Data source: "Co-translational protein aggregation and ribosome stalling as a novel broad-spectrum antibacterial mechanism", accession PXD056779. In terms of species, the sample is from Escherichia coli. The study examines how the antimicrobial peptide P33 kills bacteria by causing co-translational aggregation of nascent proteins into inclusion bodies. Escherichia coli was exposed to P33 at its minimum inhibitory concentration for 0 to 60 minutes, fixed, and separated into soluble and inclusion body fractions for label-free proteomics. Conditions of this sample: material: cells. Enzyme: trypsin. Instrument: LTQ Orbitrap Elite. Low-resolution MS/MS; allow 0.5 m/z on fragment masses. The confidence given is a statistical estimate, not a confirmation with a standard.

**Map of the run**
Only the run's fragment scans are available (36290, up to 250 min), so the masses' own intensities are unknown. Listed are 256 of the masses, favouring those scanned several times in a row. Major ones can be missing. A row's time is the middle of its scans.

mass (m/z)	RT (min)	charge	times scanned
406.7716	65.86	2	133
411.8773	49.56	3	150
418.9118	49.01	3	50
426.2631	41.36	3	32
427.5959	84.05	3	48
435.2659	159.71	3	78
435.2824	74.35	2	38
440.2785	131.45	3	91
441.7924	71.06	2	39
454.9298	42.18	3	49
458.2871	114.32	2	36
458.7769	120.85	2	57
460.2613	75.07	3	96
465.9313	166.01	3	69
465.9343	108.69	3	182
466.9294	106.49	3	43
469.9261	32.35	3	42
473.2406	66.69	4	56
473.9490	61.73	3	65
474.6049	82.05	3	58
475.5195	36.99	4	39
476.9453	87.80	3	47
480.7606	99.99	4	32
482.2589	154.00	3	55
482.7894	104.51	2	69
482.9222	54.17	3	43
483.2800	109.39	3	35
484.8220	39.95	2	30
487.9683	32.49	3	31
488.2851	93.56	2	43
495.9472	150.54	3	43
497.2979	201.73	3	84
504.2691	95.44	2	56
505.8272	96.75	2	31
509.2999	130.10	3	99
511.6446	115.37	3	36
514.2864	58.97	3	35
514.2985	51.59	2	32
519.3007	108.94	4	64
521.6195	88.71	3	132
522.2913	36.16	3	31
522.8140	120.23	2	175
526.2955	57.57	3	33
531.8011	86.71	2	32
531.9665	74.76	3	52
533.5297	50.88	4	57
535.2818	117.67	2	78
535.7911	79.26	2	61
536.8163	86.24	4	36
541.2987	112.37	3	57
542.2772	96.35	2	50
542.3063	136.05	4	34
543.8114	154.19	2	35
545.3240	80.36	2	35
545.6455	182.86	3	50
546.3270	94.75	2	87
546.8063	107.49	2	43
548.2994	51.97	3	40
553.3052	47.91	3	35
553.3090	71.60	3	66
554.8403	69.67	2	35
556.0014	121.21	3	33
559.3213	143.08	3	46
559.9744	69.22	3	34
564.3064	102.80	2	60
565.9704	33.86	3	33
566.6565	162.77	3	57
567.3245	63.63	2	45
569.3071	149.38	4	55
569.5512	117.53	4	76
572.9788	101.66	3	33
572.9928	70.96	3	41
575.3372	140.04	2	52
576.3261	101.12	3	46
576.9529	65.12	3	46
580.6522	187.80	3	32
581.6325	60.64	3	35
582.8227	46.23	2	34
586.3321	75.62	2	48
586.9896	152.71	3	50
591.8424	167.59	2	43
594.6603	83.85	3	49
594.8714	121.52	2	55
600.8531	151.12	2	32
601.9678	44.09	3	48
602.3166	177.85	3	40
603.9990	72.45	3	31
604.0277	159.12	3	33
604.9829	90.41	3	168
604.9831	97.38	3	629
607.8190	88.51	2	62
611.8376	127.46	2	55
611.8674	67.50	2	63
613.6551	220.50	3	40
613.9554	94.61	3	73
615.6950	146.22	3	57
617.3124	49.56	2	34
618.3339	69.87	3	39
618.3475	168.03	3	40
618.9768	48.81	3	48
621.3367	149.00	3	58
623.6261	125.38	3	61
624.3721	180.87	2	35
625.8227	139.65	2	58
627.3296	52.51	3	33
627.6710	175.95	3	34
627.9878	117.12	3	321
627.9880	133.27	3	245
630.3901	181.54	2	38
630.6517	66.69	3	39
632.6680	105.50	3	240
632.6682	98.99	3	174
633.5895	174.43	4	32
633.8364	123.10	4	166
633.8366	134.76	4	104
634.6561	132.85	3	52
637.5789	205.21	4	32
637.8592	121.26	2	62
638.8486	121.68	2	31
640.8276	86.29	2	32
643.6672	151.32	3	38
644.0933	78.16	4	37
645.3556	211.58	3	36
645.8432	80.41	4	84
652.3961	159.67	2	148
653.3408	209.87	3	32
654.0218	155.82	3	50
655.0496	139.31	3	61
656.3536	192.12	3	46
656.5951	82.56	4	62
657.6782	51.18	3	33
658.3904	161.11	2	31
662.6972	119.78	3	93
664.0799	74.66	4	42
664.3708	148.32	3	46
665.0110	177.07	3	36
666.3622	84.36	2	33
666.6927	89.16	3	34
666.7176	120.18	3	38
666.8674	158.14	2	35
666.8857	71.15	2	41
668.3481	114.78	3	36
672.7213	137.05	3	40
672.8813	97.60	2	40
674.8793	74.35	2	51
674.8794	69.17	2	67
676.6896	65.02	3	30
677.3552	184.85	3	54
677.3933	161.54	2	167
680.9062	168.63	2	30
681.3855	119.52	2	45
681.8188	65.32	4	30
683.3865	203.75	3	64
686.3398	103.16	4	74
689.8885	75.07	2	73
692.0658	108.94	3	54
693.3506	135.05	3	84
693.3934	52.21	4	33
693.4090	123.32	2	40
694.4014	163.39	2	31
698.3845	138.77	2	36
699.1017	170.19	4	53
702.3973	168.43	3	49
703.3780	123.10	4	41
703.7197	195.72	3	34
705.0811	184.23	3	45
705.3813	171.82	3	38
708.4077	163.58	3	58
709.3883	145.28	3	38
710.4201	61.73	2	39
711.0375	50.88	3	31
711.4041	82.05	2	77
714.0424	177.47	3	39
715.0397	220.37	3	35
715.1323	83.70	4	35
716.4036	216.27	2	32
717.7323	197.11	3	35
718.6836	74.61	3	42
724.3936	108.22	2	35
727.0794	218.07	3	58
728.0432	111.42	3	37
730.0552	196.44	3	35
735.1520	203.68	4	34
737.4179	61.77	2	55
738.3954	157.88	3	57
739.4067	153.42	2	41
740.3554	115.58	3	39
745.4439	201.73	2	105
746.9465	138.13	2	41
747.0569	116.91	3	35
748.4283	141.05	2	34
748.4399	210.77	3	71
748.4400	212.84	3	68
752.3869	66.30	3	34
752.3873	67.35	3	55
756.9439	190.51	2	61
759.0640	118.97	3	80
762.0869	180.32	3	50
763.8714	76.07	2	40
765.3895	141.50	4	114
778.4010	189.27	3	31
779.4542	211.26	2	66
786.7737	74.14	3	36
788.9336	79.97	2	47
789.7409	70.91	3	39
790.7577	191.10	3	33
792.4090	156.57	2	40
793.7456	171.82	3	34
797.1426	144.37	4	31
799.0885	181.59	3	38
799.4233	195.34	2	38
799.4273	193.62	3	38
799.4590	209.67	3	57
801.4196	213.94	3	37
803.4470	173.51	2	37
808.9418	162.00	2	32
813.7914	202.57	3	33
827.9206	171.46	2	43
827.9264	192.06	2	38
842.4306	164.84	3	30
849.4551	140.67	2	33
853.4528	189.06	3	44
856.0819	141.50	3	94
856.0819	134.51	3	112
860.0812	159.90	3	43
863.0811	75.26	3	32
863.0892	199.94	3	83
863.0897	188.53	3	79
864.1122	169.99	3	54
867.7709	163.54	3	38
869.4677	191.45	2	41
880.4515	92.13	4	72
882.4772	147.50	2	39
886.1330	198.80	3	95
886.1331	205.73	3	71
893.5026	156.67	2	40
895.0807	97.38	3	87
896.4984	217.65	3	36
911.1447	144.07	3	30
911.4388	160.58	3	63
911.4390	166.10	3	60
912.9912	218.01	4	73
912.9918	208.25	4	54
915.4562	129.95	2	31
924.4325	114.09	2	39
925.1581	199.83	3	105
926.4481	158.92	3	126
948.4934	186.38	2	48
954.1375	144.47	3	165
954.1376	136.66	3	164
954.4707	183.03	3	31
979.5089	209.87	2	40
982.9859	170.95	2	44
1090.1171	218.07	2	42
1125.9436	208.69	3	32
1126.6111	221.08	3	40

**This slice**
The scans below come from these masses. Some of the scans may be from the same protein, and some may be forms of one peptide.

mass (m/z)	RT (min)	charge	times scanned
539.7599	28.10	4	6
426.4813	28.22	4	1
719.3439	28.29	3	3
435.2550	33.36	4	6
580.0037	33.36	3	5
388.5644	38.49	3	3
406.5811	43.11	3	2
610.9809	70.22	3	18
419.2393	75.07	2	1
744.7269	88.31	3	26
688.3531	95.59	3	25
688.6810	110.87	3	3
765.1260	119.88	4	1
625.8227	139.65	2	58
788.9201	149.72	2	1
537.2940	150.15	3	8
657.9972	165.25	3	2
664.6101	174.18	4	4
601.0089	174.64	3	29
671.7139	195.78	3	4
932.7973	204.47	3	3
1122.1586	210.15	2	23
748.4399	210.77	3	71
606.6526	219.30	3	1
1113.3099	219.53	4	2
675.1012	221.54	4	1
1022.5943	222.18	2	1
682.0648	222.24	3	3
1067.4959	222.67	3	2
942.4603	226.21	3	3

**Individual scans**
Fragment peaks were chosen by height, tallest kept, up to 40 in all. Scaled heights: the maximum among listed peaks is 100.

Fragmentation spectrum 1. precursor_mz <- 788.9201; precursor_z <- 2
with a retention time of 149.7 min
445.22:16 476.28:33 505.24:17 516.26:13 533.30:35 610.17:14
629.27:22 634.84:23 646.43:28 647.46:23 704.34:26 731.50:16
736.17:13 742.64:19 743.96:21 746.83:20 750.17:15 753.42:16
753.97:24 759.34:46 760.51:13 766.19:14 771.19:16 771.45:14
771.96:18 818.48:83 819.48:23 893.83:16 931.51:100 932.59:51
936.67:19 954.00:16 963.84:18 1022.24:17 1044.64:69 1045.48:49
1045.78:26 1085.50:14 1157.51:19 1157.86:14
Assignment: YGAQIIINDITAER
Confidence in the match: very likely
Competing matches: none
Peak annotations: 476.28 (y4+); 505.24 (a5+); 516.26 (b5-NH3+); 533.30 (b5+); 629.27 (b6-NH3+); 646.43 (b6+); 704.34 (y6+); 731.50 (a7+); 759.34 (b7+); 760.51 (b7+ 13C); 818.48 (y7+); 819.48 (y7+ 13C); 931.51 (y8+); 932.59 (y8+ 13C); 1044.64 (y9+); 1045.48 (y9+ 13C)

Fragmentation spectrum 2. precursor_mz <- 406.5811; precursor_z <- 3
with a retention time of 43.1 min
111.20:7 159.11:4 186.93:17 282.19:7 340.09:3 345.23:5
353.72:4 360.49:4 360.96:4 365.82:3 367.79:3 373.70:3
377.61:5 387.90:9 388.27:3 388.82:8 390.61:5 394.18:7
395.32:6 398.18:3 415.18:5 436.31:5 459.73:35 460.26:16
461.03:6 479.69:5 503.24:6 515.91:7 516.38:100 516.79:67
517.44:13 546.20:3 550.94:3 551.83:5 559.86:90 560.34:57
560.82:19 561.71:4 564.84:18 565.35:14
Assignment: VSLIVC[+57.0215]SALKK
Confidence in the match: near certain
Competing matches: none
Peak annotations: 186.93 (b2+); 353.72 (y6++); 387.90 (y3+); 459.73 (y8++); 516.38 (y9++); 546.20 (y5+); 559.86 (y10++)

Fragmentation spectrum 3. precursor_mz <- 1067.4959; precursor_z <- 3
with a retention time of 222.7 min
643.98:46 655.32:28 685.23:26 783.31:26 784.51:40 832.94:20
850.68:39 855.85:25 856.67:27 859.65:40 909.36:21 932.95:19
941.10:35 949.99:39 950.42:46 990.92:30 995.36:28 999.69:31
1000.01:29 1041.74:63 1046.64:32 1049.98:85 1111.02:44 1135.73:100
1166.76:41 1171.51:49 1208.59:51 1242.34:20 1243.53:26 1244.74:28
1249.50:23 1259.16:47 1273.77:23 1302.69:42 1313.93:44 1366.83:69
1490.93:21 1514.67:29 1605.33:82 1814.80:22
Assignment: FFNEQGFFWVSTPLITASDTEGAGEM[+15.9949]FR
Confidence in the match: toss-up
Competing matches: none
Peak annotations: 643.98 (y12++); 655.32 (y5+); 783.31 (y7+); 850.68 (b14++); 855.85 (y16++); 950.42 (y18++); 995.36 (y9-H2O+); 999.69 (y19++); 1273.77 (b23++); 1302.69 (b10+); 1366.83 (b25++)

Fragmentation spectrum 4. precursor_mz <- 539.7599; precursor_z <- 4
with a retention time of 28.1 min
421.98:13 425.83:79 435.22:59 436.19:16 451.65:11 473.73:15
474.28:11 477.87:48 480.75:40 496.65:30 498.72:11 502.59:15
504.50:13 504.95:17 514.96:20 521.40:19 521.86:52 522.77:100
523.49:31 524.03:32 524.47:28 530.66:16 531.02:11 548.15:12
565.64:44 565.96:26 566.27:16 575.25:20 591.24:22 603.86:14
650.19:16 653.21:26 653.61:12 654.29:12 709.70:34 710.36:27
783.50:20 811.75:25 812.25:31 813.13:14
Assignment: STTNHDHHIYVLM[+15.9949]GVSGSGK
Confidence in the match: very likely
Competing matches: none
Peak annotations: 435.22 (y5+); 436.19 (y5+ 13C); 591.24 (y7+); 603.86 (b10++ or b16+++); 653.21 (b11++); 709.70 (b12++); 783.50 (b13++); 812.25 (b14++)

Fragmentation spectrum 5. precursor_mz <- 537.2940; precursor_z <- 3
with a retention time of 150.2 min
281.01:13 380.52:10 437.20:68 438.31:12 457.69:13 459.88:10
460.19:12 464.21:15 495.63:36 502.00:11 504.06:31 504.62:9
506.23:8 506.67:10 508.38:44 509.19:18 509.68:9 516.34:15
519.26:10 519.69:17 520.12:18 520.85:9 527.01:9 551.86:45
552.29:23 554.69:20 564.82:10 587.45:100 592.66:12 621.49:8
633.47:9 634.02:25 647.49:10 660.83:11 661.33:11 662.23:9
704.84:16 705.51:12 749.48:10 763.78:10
Assignment: SAHPLVIEAALAFDR
Confidence in the match: near certain
Competing matches: none
Peak annotations: 437.20 (y3+); 438.31 (y3+ 13C); 459.88 (b9++); 495.63 (b10++); 506.23 (b5+); 508.38 (y4+); 509.19 (y4+ 13C); 551.86 (b11++); 587.45 (b12++); 621.49 (y5+); 660.83 (b13++)

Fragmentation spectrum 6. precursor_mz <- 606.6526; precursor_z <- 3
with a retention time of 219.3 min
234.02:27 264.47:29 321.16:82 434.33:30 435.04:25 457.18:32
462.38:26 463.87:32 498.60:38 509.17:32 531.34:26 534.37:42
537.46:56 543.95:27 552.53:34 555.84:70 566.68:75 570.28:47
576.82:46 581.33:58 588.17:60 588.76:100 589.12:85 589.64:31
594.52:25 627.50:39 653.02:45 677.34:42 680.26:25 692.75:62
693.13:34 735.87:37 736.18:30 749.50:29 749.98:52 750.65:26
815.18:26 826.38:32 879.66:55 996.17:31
Assignment: WGDPQELIGAAVFLSSK
Confidence in the match: near certain
Competing matches: none
Peak annotations: 234.02 (y2+); 321.16 (y3+); 434.33 (y4+); 498.60 (b9++); 534.37 (b10++); 581.33 (y5+); 680.26 (y6+); 692.75 (b13++); 749.50 (b14++); 826.38 (b7+); 879.66 (y9+)

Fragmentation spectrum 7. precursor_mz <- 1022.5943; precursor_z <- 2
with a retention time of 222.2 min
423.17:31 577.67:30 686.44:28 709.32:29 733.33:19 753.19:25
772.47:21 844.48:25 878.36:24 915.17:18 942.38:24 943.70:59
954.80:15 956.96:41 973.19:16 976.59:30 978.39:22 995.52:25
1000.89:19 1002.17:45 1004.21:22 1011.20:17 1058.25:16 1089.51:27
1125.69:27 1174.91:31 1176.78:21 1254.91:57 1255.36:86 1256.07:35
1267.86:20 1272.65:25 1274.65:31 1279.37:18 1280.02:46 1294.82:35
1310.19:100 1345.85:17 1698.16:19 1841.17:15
Assignment: NILITGSAQGIGFLLATGLGK
Confidence in the match: very likely
Competing matches: none
Peak annotations: 753.19 (b8-NH3+); 772.47 (y8+); 976.59 (y10+); 1089.51 (y11+); 1125.69 (b12+); 1272.65 (b13+); 1274.65 (y13+); 1345.85 (y14+); 1841.17 (b19+)

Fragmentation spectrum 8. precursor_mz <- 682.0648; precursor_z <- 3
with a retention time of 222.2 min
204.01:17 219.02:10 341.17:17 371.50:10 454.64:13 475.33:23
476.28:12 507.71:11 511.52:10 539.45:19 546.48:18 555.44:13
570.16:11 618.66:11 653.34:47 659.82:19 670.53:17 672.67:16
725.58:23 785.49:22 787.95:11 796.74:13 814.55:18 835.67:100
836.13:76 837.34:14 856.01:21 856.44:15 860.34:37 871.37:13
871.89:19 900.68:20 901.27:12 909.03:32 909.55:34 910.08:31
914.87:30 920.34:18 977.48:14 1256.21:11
Assignment: NILITGSAQGIGFLLATGLGK
Confidence in the match: very likely
Competing matches: none
Peak annotations: 204.01 (y2+); 341.17 (b3+); 475.33 (y5+); 546.48 (y6+); 555.44 (b5+); 785.49 (b16++); 835.67 (b17++); 909.03 (y19++)

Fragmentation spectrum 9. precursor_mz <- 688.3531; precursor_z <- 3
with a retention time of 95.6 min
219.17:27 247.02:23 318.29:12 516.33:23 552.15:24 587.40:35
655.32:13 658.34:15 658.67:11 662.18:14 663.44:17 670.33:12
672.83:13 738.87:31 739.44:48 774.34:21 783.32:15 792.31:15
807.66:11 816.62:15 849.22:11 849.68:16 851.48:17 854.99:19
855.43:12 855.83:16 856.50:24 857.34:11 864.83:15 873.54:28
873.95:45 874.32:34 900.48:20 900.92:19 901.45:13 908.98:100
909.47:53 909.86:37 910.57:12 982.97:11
Assignment: VFAYATHPIFSGNAANNLR
Confidence in the match: very likely
Competing matches: none
Peak annotations: 219.17 (a2+); 247.02 (b2+); 318.29 (b3+); 516.33 (y4+); 552.15 (b5+); 587.40 (y5+); 658.34 (y6+); 738.87 (b14++); 774.34 (b15++); 792.31 (y15++); 873.54 (y16++); 908.98 (y17++); 982.97 (y18++)

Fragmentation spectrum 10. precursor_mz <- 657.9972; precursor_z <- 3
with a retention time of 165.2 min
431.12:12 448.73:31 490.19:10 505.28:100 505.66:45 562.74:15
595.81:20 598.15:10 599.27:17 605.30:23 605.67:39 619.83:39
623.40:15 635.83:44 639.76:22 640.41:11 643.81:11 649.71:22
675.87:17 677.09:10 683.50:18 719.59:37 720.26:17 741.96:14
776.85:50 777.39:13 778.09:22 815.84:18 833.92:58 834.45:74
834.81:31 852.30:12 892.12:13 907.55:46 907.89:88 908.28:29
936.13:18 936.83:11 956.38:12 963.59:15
Assignment: TGFNDSLLDIRYSLSDR
Confidence in the match: near certain
Competing matches: none
Peak annotations: 448.73 (y7++); 490.19 (y4+); 505.28 (y8++); 562.74 (y9++); 605.67 (y15+++); 675.87 (y11++); 719.59 (y12++); 741.96 (b13++); 776.85 (y13++); 833.92 (y14++); 907.89 (y15++); 936.13 (y16++); 963.59 (b9+)

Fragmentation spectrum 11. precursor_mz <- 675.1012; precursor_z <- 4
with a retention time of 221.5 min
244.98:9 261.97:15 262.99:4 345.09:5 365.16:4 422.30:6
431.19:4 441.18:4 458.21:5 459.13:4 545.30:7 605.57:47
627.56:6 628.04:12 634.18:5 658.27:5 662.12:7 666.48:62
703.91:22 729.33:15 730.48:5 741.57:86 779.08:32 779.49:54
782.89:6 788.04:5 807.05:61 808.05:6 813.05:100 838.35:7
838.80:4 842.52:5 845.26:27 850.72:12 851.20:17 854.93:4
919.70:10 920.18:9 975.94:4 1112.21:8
Assignment: FNTILIDFDRDVWGYIALNHFK
Confidence in the match: near certain
Competing matches: none
Peak annotations: 244.98 (b2-NH3+); 261.97 (b2+); 345.09 (b3-H2O+); 365.16 (y6++); 431.19 (y3+); 458.21 (b4-H2O+); 545.30 (y4+); 628.04 (y15+++); 658.27 (y5+); 703.91 (y17+++); 729.33 (y6+); 730.48 (y6+ 13C); 741.57 (y18+++); 779.49 (y19+++); 813.05 (y20+++); 842.52 (y7+); 850.72 (y21+++); 975.94 (b16-H2O++)

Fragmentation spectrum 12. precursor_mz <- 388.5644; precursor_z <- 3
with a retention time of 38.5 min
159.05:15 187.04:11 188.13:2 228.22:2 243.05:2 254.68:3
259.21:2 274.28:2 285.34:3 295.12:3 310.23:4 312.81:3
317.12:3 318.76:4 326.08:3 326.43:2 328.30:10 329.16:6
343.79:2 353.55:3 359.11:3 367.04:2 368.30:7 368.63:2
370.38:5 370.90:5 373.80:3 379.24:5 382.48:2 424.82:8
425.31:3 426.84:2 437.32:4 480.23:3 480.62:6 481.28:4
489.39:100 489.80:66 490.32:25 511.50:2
Assignment: SVELVKAYVR
Confidence in the match: near certain
Competing matches: none
Peak annotations: 159.05 (a2+); 187.04 (b2+); 274.28 (y2+); 424.82 (y7++); 489.39 (y8++)

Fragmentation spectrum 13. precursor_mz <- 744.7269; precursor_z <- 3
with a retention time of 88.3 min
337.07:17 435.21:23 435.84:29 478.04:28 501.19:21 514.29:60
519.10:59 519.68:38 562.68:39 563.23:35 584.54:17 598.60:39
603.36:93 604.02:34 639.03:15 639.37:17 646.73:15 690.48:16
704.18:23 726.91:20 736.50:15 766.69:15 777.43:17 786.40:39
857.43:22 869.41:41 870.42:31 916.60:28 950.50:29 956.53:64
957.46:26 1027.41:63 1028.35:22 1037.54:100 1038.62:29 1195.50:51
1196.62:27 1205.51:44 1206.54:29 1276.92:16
Assignment: FGQGEAAPVVAPAPAPAPEVQTK
Confidence in the match: very likely
Competing matches: none
Peak annotations: 435.21 (y8++); 501.19 (b5-H2O+); 514.29 (b11++); 519.10 (b5+); 562.68 (b12++); 598.60 (b13++); 603.36 (y12++); 639.03 (y13++); 646.73 (b14++); 766.69 (b17++); 777.43 (y16-H2O++); 786.40 (y16++); 857.43 (y18++ or b9+); 869.41 (y8+); 950.50 (y20++); 956.53 (b10+); 957.46 (b10+ 13C); 1027.41 (b11+); 1028.35 (b11+ 13C); 1037.54 (y10+); 1038.62 (y10+ 13C); 1195.50 (b13+); 1196.62 (b13+ 13C); 1205.51 (y12+); 1206.54 (y12+ 13C)

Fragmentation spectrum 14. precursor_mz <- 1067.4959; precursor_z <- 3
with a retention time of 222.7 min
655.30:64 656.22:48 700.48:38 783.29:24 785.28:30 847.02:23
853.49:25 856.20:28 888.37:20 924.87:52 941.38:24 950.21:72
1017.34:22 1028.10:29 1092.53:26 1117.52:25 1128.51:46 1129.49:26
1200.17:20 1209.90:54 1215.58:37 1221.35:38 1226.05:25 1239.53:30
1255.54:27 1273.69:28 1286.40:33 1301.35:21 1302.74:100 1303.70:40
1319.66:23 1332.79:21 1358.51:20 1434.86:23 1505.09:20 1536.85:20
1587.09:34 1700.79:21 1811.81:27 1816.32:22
Assignment: FFNEQGFFWVSTPLITASDTEGAGEM[+15.9949]FR
Confidence in the match: very likely
Competing matches: none
Peak annotations: 655.30 (y5+); 783.29 (y7+); 847.02 (y16-H2O++); 853.49 (b7-NH3+); 856.20 (y16++); 950.21 (y18++); 1017.34 (b8+); 1028.10 (b18-H2O++); 1092.53 (y20++); 1128.51 (y10+); 1129.49 (y10+ 13C); 1209.90 (b21++); 1215.58 (y11+); 1239.53 (y22++); 1273.69 (b23++); 1286.40 (y12+); 1700.79 (b14+); 1811.81 (y17+)

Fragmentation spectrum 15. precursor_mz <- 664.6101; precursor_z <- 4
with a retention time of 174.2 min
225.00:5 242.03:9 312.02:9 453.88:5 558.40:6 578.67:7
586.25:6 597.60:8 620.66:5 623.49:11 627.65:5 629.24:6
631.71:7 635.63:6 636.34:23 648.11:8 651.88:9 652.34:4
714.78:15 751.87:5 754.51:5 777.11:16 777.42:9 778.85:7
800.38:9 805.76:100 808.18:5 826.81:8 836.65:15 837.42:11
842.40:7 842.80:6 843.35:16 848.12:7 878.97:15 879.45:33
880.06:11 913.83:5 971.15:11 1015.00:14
Assignment: IQSGELSAIPHQLIM[+15.9949]DKIYDVLR
Confidence in the match: very likely
Competing matches: none
Peak annotations: 242.03 (b2+); 312.02 (b3-NH3+); 453.88 (y7++); 558.40 (b11-H2O++); 714.78 (y18+++); 805.76 (y21+++); 879.45 (y14++); 971.15 (y16++); 1015.00 (y17++)

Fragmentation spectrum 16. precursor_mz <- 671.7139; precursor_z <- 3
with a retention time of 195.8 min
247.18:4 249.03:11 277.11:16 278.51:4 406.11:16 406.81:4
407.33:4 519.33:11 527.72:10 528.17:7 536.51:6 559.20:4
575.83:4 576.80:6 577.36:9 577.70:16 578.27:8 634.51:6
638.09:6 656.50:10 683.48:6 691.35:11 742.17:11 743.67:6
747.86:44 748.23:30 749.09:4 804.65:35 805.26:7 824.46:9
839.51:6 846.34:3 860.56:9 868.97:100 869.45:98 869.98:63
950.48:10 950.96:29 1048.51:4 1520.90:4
Assignment: LYEIIDIVSLEHGVTLAK
Confidence in the match: near certain
Competing matches: none
Peak annotations: 249.03 (a2+); 277.11 (b2+); 406.11 (b3+); 519.33 (b4+); 527.72 (y10++); 577.70 (y11++); 691.35 (y13++); 742.17 (b13++); 747.86 (y14++); 804.65 (y15++); 860.56 (b7+); 868.97 (y16++); 950.96 (y17++)

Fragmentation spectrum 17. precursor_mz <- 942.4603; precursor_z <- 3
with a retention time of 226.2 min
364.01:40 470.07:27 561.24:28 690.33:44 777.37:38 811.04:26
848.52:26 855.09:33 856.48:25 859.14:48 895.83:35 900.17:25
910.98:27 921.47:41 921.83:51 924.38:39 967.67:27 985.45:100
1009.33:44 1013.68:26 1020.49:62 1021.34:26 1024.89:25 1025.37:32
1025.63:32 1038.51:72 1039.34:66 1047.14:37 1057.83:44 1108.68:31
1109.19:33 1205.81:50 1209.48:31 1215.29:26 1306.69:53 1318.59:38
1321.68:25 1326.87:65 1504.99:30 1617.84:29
Assignment: EVPAFAADAIGYLDAIVANFSEEDAAR
Confidence in the match: very likely
Competing matches: none
Peak annotations: 561.24 (y5+); 690.33 (y6+); 777.37 (y7+); 811.04 (y15++); 859.14 (b17++); 924.38 (y8+); 967.67 (b10-H2O+); 985.45 (b10+); 1025.37 (b20++); 1038.51 (y9+); 1109.19 (y10+); 1215.29 (y23++); 1318.59 (b13+); 1321.68 (y12+); 1617.84 (b16+)

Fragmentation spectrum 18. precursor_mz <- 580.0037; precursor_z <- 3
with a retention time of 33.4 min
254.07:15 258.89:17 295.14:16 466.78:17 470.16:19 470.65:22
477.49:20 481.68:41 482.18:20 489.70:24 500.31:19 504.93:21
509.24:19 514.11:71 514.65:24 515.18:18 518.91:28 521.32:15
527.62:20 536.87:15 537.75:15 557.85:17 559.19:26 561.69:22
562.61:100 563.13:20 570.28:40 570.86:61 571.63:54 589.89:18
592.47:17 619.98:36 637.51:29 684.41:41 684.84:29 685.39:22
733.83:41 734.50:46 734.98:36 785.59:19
Assignment: SAIVEVLSPGQRPTKR
Confidence in the match: very likely
Competing matches: none
Peak annotations: 254.07 (b3-H2O+); 470.65 (y8++); 477.49 (b10++); 482.18 (b5-H2O+); 500.31 (b5+); 514.11 (y9++); 527.62 (y14+++); 570.28 (y10++); 619.98 (y11++); 684.41 (y12++); 733.83 (y13++); 785.59 (y6+)

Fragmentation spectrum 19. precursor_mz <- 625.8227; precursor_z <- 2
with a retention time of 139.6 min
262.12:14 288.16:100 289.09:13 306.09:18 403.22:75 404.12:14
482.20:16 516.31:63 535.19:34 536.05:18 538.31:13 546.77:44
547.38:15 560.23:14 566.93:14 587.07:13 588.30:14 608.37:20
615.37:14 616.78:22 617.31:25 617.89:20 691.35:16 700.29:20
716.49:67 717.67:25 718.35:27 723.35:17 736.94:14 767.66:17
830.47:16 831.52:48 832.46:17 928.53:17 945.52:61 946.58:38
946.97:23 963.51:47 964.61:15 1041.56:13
Assignment: TGFNDSLLDIR
Confidence in the match: near certain
Competing matches: none
Peak annotations: 288.16 (y2+); 306.09 (b3+); 403.22 (y3+); 404.12 (y3+ 13C); 516.31 (y4+); 535.19 (b5+); 546.77 (y9++); 616.78 (precursor-H2O++); 716.49 (y6+); 717.67 (y6+ 13C); 718.35 (b7-NH3+); 830.47 (b8-H2O+); 831.52 (y7+); 832.46 (y7+ 13C); 945.52 (y8+); 946.58 (y8+ 13C); 963.51 (b9+); 964.61 (b9+ 13C)

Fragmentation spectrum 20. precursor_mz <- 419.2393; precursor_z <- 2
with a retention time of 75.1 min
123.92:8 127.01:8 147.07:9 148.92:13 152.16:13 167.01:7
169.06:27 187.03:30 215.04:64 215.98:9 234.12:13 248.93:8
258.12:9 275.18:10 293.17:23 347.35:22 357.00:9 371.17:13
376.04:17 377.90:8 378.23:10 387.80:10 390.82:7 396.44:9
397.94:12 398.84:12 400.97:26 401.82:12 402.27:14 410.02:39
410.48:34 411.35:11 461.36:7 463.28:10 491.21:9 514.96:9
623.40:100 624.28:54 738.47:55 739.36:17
Assignment: VDYLISK
Confidence in the match: near certain
Competing matches: none
Peak annotations: 147.07 (y1+); 215.04 (b2+); 234.12 (y2+); 347.35 (y3+); 378.23 (b3+); 410.02 (precursor-H2O++); 463.28 (a4+); 491.21 (b4+); 623.40 (y5+); 624.28 (y5+ 13C); 738.47 (y6+); 739.36 (y6+ 13C)

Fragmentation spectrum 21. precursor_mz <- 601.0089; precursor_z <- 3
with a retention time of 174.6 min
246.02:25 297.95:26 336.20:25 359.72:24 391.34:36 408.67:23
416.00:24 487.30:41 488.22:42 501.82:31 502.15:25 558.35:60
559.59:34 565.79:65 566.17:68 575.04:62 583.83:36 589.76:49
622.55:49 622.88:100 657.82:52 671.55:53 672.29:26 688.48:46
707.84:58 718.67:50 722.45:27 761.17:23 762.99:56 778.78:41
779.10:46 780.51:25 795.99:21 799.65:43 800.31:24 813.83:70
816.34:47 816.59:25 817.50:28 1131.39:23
Assignment: KIFADLGAWQIAQLAR
Confidence in the match: near certain
Competing matches: none
Peak annotations: 246.02 (y2+); 408.67 (b8++); 487.30 (y4+); 501.82 (b9++); 558.35 (y5+); 566.17 (b10++); 622.55 (b11++); 657.82 (b12++); 671.55 (y6+ or y12++); 688.48 (b6+); 778.78 (b14++); 780.51 (y14++); 799.65 (y7+); 813.83 (b15++); 816.34 (b8+)

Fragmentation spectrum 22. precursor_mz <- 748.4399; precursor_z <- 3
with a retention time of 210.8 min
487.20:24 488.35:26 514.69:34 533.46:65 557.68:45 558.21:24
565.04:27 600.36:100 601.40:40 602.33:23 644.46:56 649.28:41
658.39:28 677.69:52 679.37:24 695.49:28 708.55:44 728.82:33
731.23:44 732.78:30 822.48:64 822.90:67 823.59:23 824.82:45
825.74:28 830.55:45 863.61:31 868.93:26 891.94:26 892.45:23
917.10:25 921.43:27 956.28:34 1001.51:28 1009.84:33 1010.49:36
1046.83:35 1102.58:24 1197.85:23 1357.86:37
Assignment: IIM[+15.9949]LIPTGTSVGLTSVSLGVIR
Confidence in the match: very likely
Competing matches: none
Peak annotations: 487.20 (b4+); 557.68 (y5+); 600.36 (b5+ or b12++); 644.46 (y6+); 679.37 (b6-H2O+); 822.90 (y17++); 830.55 (y8+); 891.94 (b18-H2O++ or b18-NH3++)

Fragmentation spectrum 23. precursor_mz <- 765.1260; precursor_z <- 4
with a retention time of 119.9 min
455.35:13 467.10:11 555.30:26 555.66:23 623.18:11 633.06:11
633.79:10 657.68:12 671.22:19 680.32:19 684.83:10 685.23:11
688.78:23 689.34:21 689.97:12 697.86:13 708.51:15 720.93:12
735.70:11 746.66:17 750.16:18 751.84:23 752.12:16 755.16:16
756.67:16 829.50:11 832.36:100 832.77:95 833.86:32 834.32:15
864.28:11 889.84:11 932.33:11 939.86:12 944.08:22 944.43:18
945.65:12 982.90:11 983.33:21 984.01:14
Assignment: VQSGIHGNATQTSIPGVFAAGDVM[+15.9949]DHIYR
Confidence in the match: very likely
Competing matches: none
Peak annotations: 697.86 (b14++); 746.66 (b15++); 832.36 (y15++); 932.33 (y17++ or y7-NH3+); 983.33 (y18++)

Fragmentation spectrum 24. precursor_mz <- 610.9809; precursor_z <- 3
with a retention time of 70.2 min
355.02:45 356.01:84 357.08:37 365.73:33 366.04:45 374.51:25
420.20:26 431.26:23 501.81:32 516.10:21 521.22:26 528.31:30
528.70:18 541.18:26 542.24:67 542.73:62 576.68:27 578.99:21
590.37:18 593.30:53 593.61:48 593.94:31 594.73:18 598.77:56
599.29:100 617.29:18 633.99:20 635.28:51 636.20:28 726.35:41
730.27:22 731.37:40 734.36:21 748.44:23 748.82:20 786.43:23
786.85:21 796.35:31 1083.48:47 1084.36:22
Assignment: IKN[+0.9840]GEYTYIINTTSGR
Confidence in the match: likely
Competing matches: none
Peak annotations: 420.20 (y4+); 431.26 (y8++); 521.22 (y5+); 542.24 (b9++); 599.29 (b10++); 617.29 (y6-H2O+); 635.28 (y6+); 636.20 (y6+ 13C); 730.27 (y7-H2O+); 748.44 (y7+); 786.43 (y14-H2O++); 1083.48 (b9+); 1084.36 (b9+ 13C)

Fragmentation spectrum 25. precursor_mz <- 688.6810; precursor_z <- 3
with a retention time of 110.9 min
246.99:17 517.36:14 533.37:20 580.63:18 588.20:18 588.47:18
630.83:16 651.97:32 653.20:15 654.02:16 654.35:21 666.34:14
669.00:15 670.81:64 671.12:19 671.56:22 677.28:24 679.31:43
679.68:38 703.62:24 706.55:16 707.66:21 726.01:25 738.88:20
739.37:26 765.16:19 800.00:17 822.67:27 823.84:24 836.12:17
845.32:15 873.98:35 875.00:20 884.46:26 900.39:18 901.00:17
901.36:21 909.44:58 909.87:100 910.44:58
Assignment: VFAYATHPIFSGNAAN[+0.9840]NLR
Confidence in the match: long shot
Competing matches: VFAYATHPIFSGNAANN[+0.9840]LR, long shot
These differ only in where the modification sits.
Peak annotations (first sequence): 246.99 (b2+); 517.36 (y4+); 588.20 (y5+); 703.62 (b13++); 706.55 (y13++); 738.88 (b14++); 873.98 (y16++); 909.87 (y17++)

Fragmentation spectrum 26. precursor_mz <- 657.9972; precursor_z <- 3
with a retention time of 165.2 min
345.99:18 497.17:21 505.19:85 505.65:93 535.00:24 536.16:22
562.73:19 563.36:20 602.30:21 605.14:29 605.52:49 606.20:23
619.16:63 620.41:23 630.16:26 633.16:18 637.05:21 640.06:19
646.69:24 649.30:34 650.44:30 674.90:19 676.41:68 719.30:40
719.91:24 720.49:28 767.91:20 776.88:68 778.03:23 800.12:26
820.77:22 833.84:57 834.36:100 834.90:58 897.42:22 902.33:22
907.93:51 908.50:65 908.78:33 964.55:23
The same precursor as scan 10 and at about the same time. Recurring here: that scan's y8++, y9++, y12++, y13++, y14++, y15++ and y15+++.
Assignment: TGFNDSLLDIRYSLSDR
Confidence in the match: very likely
Competing matches: none
Peak annotations: 505.65 (y8++); 562.73 (y9++); 605.14 (b6-NH3+); 605.52 (y15+++); 619.16 (y10++); 719.30 (y12++); 776.88 (y13++); 834.36 (y14++); 907.93 (y15++)

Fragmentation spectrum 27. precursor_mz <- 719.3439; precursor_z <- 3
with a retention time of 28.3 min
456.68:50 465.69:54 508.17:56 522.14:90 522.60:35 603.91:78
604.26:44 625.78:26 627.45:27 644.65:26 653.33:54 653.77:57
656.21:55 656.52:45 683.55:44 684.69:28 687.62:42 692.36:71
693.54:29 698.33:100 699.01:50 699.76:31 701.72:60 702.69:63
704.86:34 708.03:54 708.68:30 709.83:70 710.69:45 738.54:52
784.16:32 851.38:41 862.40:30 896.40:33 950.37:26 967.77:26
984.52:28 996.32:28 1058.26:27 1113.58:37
Assignment: STTNHDHHIYVLM[+15.9949]GVSGSGK
Confidence in the match: very likely
Competing matches: none
Peak annotations: 465.69 (b8++); 522.60 (b9++ or b13+++); 603.91 (b10++ or b16+++); 653.77 (b11++); 656.21 (b6+); 709.83 (b12++); 738.54 (y8+); 851.38 (y9+); 950.37 (y10+); 984.52 (y18++); 1113.58 (y11+)

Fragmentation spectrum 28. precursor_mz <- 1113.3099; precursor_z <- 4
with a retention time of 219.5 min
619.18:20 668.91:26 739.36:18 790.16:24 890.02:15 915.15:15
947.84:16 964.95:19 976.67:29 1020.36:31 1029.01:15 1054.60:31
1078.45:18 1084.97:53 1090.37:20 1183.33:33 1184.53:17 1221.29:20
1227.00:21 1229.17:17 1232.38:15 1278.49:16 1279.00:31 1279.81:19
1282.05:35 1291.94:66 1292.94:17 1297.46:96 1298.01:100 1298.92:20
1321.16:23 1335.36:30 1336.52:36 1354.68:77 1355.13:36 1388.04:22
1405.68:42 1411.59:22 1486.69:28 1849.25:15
Assignment: AFATGLPVFM[+15.9949]VNTNTWQTSLSLQSFNLEVPVDDHERIEK
Confidence in the match: very likely
Competing matches: none
Peak annotations: 619.18 (y10++); 668.91 (y11++); 739.36 (b8-H2O+); 790.16 (y13++ or y20+++); 1084.97 (y18++); 1183.33 (y30+++); 1232.38 (y31+++); 1279.00 (y22++); 1297.46 (y33+++ or b24-H2O++); 1335.36 (y34+++); 1336.52 (y11+); 1355.13 (b36+++); 1388.04 (y36+++); 1411.59 (y37+++); 1486.69 (y25++)

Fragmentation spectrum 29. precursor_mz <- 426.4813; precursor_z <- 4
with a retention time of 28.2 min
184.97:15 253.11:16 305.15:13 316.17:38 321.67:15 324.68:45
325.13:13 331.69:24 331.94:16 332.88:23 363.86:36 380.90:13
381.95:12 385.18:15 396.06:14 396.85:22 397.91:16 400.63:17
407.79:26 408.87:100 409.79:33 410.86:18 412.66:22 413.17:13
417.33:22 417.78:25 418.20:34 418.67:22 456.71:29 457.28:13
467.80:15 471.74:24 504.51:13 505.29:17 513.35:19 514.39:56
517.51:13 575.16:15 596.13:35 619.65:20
Assignment: LRDQYDLHPVYKR
Confidence in the match: near certain
Competing matches: none
Peak annotations: 385.18 (b3+); 456.71 (y7++); 513.35 (b4+); 514.39 (y8++); 596.13 (y9++); 619.65 (b10++)

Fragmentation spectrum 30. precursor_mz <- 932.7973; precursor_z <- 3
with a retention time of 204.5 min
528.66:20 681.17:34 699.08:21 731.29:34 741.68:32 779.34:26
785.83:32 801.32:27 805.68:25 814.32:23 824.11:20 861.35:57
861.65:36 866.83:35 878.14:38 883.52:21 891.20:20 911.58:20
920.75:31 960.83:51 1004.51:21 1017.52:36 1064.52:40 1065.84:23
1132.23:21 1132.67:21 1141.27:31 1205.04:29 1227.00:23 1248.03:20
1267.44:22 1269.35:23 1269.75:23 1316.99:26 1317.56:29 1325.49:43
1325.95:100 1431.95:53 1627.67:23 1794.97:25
Assignment: VDPQWAIHYSLAYTSWSQFQQLK
Confidence in the match: very likely
Competing matches: none
Peak annotations: 814.32 (b14-H2O++); 861.65 (y21+++); 866.83 (b15++); 878.14 (y7+); 1064.52 (y8+); 1132.23 (b19-H2O++); 1141.27 (b19++); 1205.04 (b20++); 1269.35 (b21++); 1316.99 (b22-H2O++ or b22-NH3++); 1325.95 (b22++)

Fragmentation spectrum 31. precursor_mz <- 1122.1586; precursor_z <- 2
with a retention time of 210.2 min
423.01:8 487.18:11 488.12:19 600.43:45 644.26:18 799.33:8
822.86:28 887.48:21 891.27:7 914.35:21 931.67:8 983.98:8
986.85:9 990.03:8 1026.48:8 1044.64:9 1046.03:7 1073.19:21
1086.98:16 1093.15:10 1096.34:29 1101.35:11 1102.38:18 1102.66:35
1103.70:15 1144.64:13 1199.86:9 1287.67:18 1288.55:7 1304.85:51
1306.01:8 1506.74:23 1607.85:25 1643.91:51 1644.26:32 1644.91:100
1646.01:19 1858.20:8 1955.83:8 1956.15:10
The same neutral mass as scan 22, in a different charge state. The peaks in common include that scan's b4+, y6+ and y17++.
Assignment: IIM[+15.9949]LIPTGTSVGLTSVSLGVIR
Confidence in the match: very likely
Competing matches: none
Peak annotations: 487.18 (b4+); 600.43 (b5+); 644.26 (y6+); 822.86 (y17++); 914.35 (y9-NH3+); 931.67 (y9+); 1044.64 (y10+); 1101.35 (y11+); 1199.86 (b12+); 1287.67 (y13+); 1288.55 (y13+ 13C); 1643.91 (y17+); 1956.15 (b20+)

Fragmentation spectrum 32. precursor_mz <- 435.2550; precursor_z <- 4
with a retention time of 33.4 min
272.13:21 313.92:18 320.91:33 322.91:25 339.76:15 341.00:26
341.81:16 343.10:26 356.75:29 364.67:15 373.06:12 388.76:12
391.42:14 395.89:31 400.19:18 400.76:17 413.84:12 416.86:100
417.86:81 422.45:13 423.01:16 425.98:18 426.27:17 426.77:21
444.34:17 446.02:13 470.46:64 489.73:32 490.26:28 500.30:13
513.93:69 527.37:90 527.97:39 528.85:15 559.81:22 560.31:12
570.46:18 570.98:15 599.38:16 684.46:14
The same neutral mass as scan 18, at another charge and at about the same time. The peaks in common include scan 18's b5+, y8++, y9++, y10++ and y14+++.
Assignment: SAIVEVLSPGQRPTKR
Confidence in the match: very likely
Competing matches: none
Peak annotations: 272.13 (b3+); 400.19 (b8++); 470.46 (y8++); 489.73 (y13+++); 500.30 (b5+); 513.93 (y9++); 527.37 (y14+++); 570.46 (y10++); 599.38 (b6+); 684.46 (y12++ or a7+)

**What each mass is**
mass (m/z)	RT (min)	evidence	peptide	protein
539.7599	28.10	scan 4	STTNHDHHIYVLM[+15.9949]GVSGSGK	gntK
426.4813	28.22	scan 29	LRDQYDLHPVYKR	carB
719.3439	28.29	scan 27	STTNHDHHIYVLM[+15.9949]GVSGSGK	gntK
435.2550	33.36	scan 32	SAIVEVLSPGQRPTKR	garD
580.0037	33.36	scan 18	SAIVEVLSPGQRPTKR	garD
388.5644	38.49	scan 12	SVELVKAYVR	a variant or close relative of gatZ
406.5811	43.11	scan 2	VSLIVC[+57.0215]SALKK	gntK
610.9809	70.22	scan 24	IKN[+0.9840]GEYTYIINTTSGR (uncertain)	carB, if the peptide is right
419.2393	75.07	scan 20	VDYLISK	ompA
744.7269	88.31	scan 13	FGQGEAAPVVAPAPAPAPEVQTK	ompA
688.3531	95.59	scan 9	VFAYATHPIFSGNAANNLR	prs
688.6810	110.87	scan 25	VFAYATHPIFSGNAAN[+0.9840]NLR (only a guess)	prs, if the peptide is right
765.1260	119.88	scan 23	VQSGIHGNATQTSIPGVFAAGDVM[+15.9949]DHIYR	trxB
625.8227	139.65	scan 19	TGFNDSLLDIR	gatZ
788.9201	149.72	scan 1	YGAQIIINDITAER	idnO
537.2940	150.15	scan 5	SAHPLVIEAALAFDR	gatZ
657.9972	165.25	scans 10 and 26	TGFNDSLLDIRYSLSDR	gatZ
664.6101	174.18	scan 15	IQSGELSAIPHQLIM[+15.9949]DKIYDVLR	gatZ
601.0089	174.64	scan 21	KIFADLGAWQIAQLAR	accA
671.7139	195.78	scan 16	LYEIIDIVSLEHGVTLAK	yieH
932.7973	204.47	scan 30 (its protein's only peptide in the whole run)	VDPQWAIHYSLAYTSWSQFQQLK	fadL (rests on one peptide)
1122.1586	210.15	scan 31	IIM[+15.9949]LIPTGTSVGLTSVSLGVIR	pta
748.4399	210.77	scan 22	IIM[+15.9949]LIPTGTSVGLTSVSLGVIR	pta
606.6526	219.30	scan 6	WGDPQELIGAAVFLSSK	idnO
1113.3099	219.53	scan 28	AFATGLPVFM[+15.9949]VNTNTWQTSLSLQSFNLEVPVDDHERIEK	pta
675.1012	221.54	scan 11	FNTILIDFDRDVWGYIALNHFK	purB
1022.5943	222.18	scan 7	NILITGSAQGIGFLLATGLGK	idnO
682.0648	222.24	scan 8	NILITGSAQGIGFLLATGLGK	idnO
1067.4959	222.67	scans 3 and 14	FFNEQGFFWVSTPLITASDTEGAGEM[+15.9949]FR	asnS
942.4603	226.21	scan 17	EVPAFAADAIGYLDAIVANFSEEDAAR	a variant or close relative of purB

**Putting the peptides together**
- Scans 1, 6, 7 and 8: 3 peptides of 5-keto-D-gluconate 5-reductase (idnO, P0A9P9). These scans cover residues 11-45 and 218-234 of its 254 residues.
- Scans 2, 4 and 27: 2 peptides of Thermoresistant gluconokinase (gntK, P46859). These scans cover residues 2-21 and 82-92 of its 175 residues.
- Scans 5, 10, 12, 15, 19 and 26: 5 peptides of D-tagatose-1,6-bisphosphate aldolase subunit GatZ (gatZ, P0C8J8) or of its close relatives.
- Scans 11 and 17: 2 peptides of Adenylosuccinate lyase (purB, P0AB89) or of its close relatives.
- Scans 13 and 20: 2 peptides of Outer membrane protein A (ompA, P0A911). These scans cover residues 191-213 and 282-288 of its 346 residues.
- Scans 22, 28 and 31: 2 peptides of Phosphate acetyltransferase (pta, P0A9M8). These scans cover residues 4-25 and 322-360 of its 714 residues.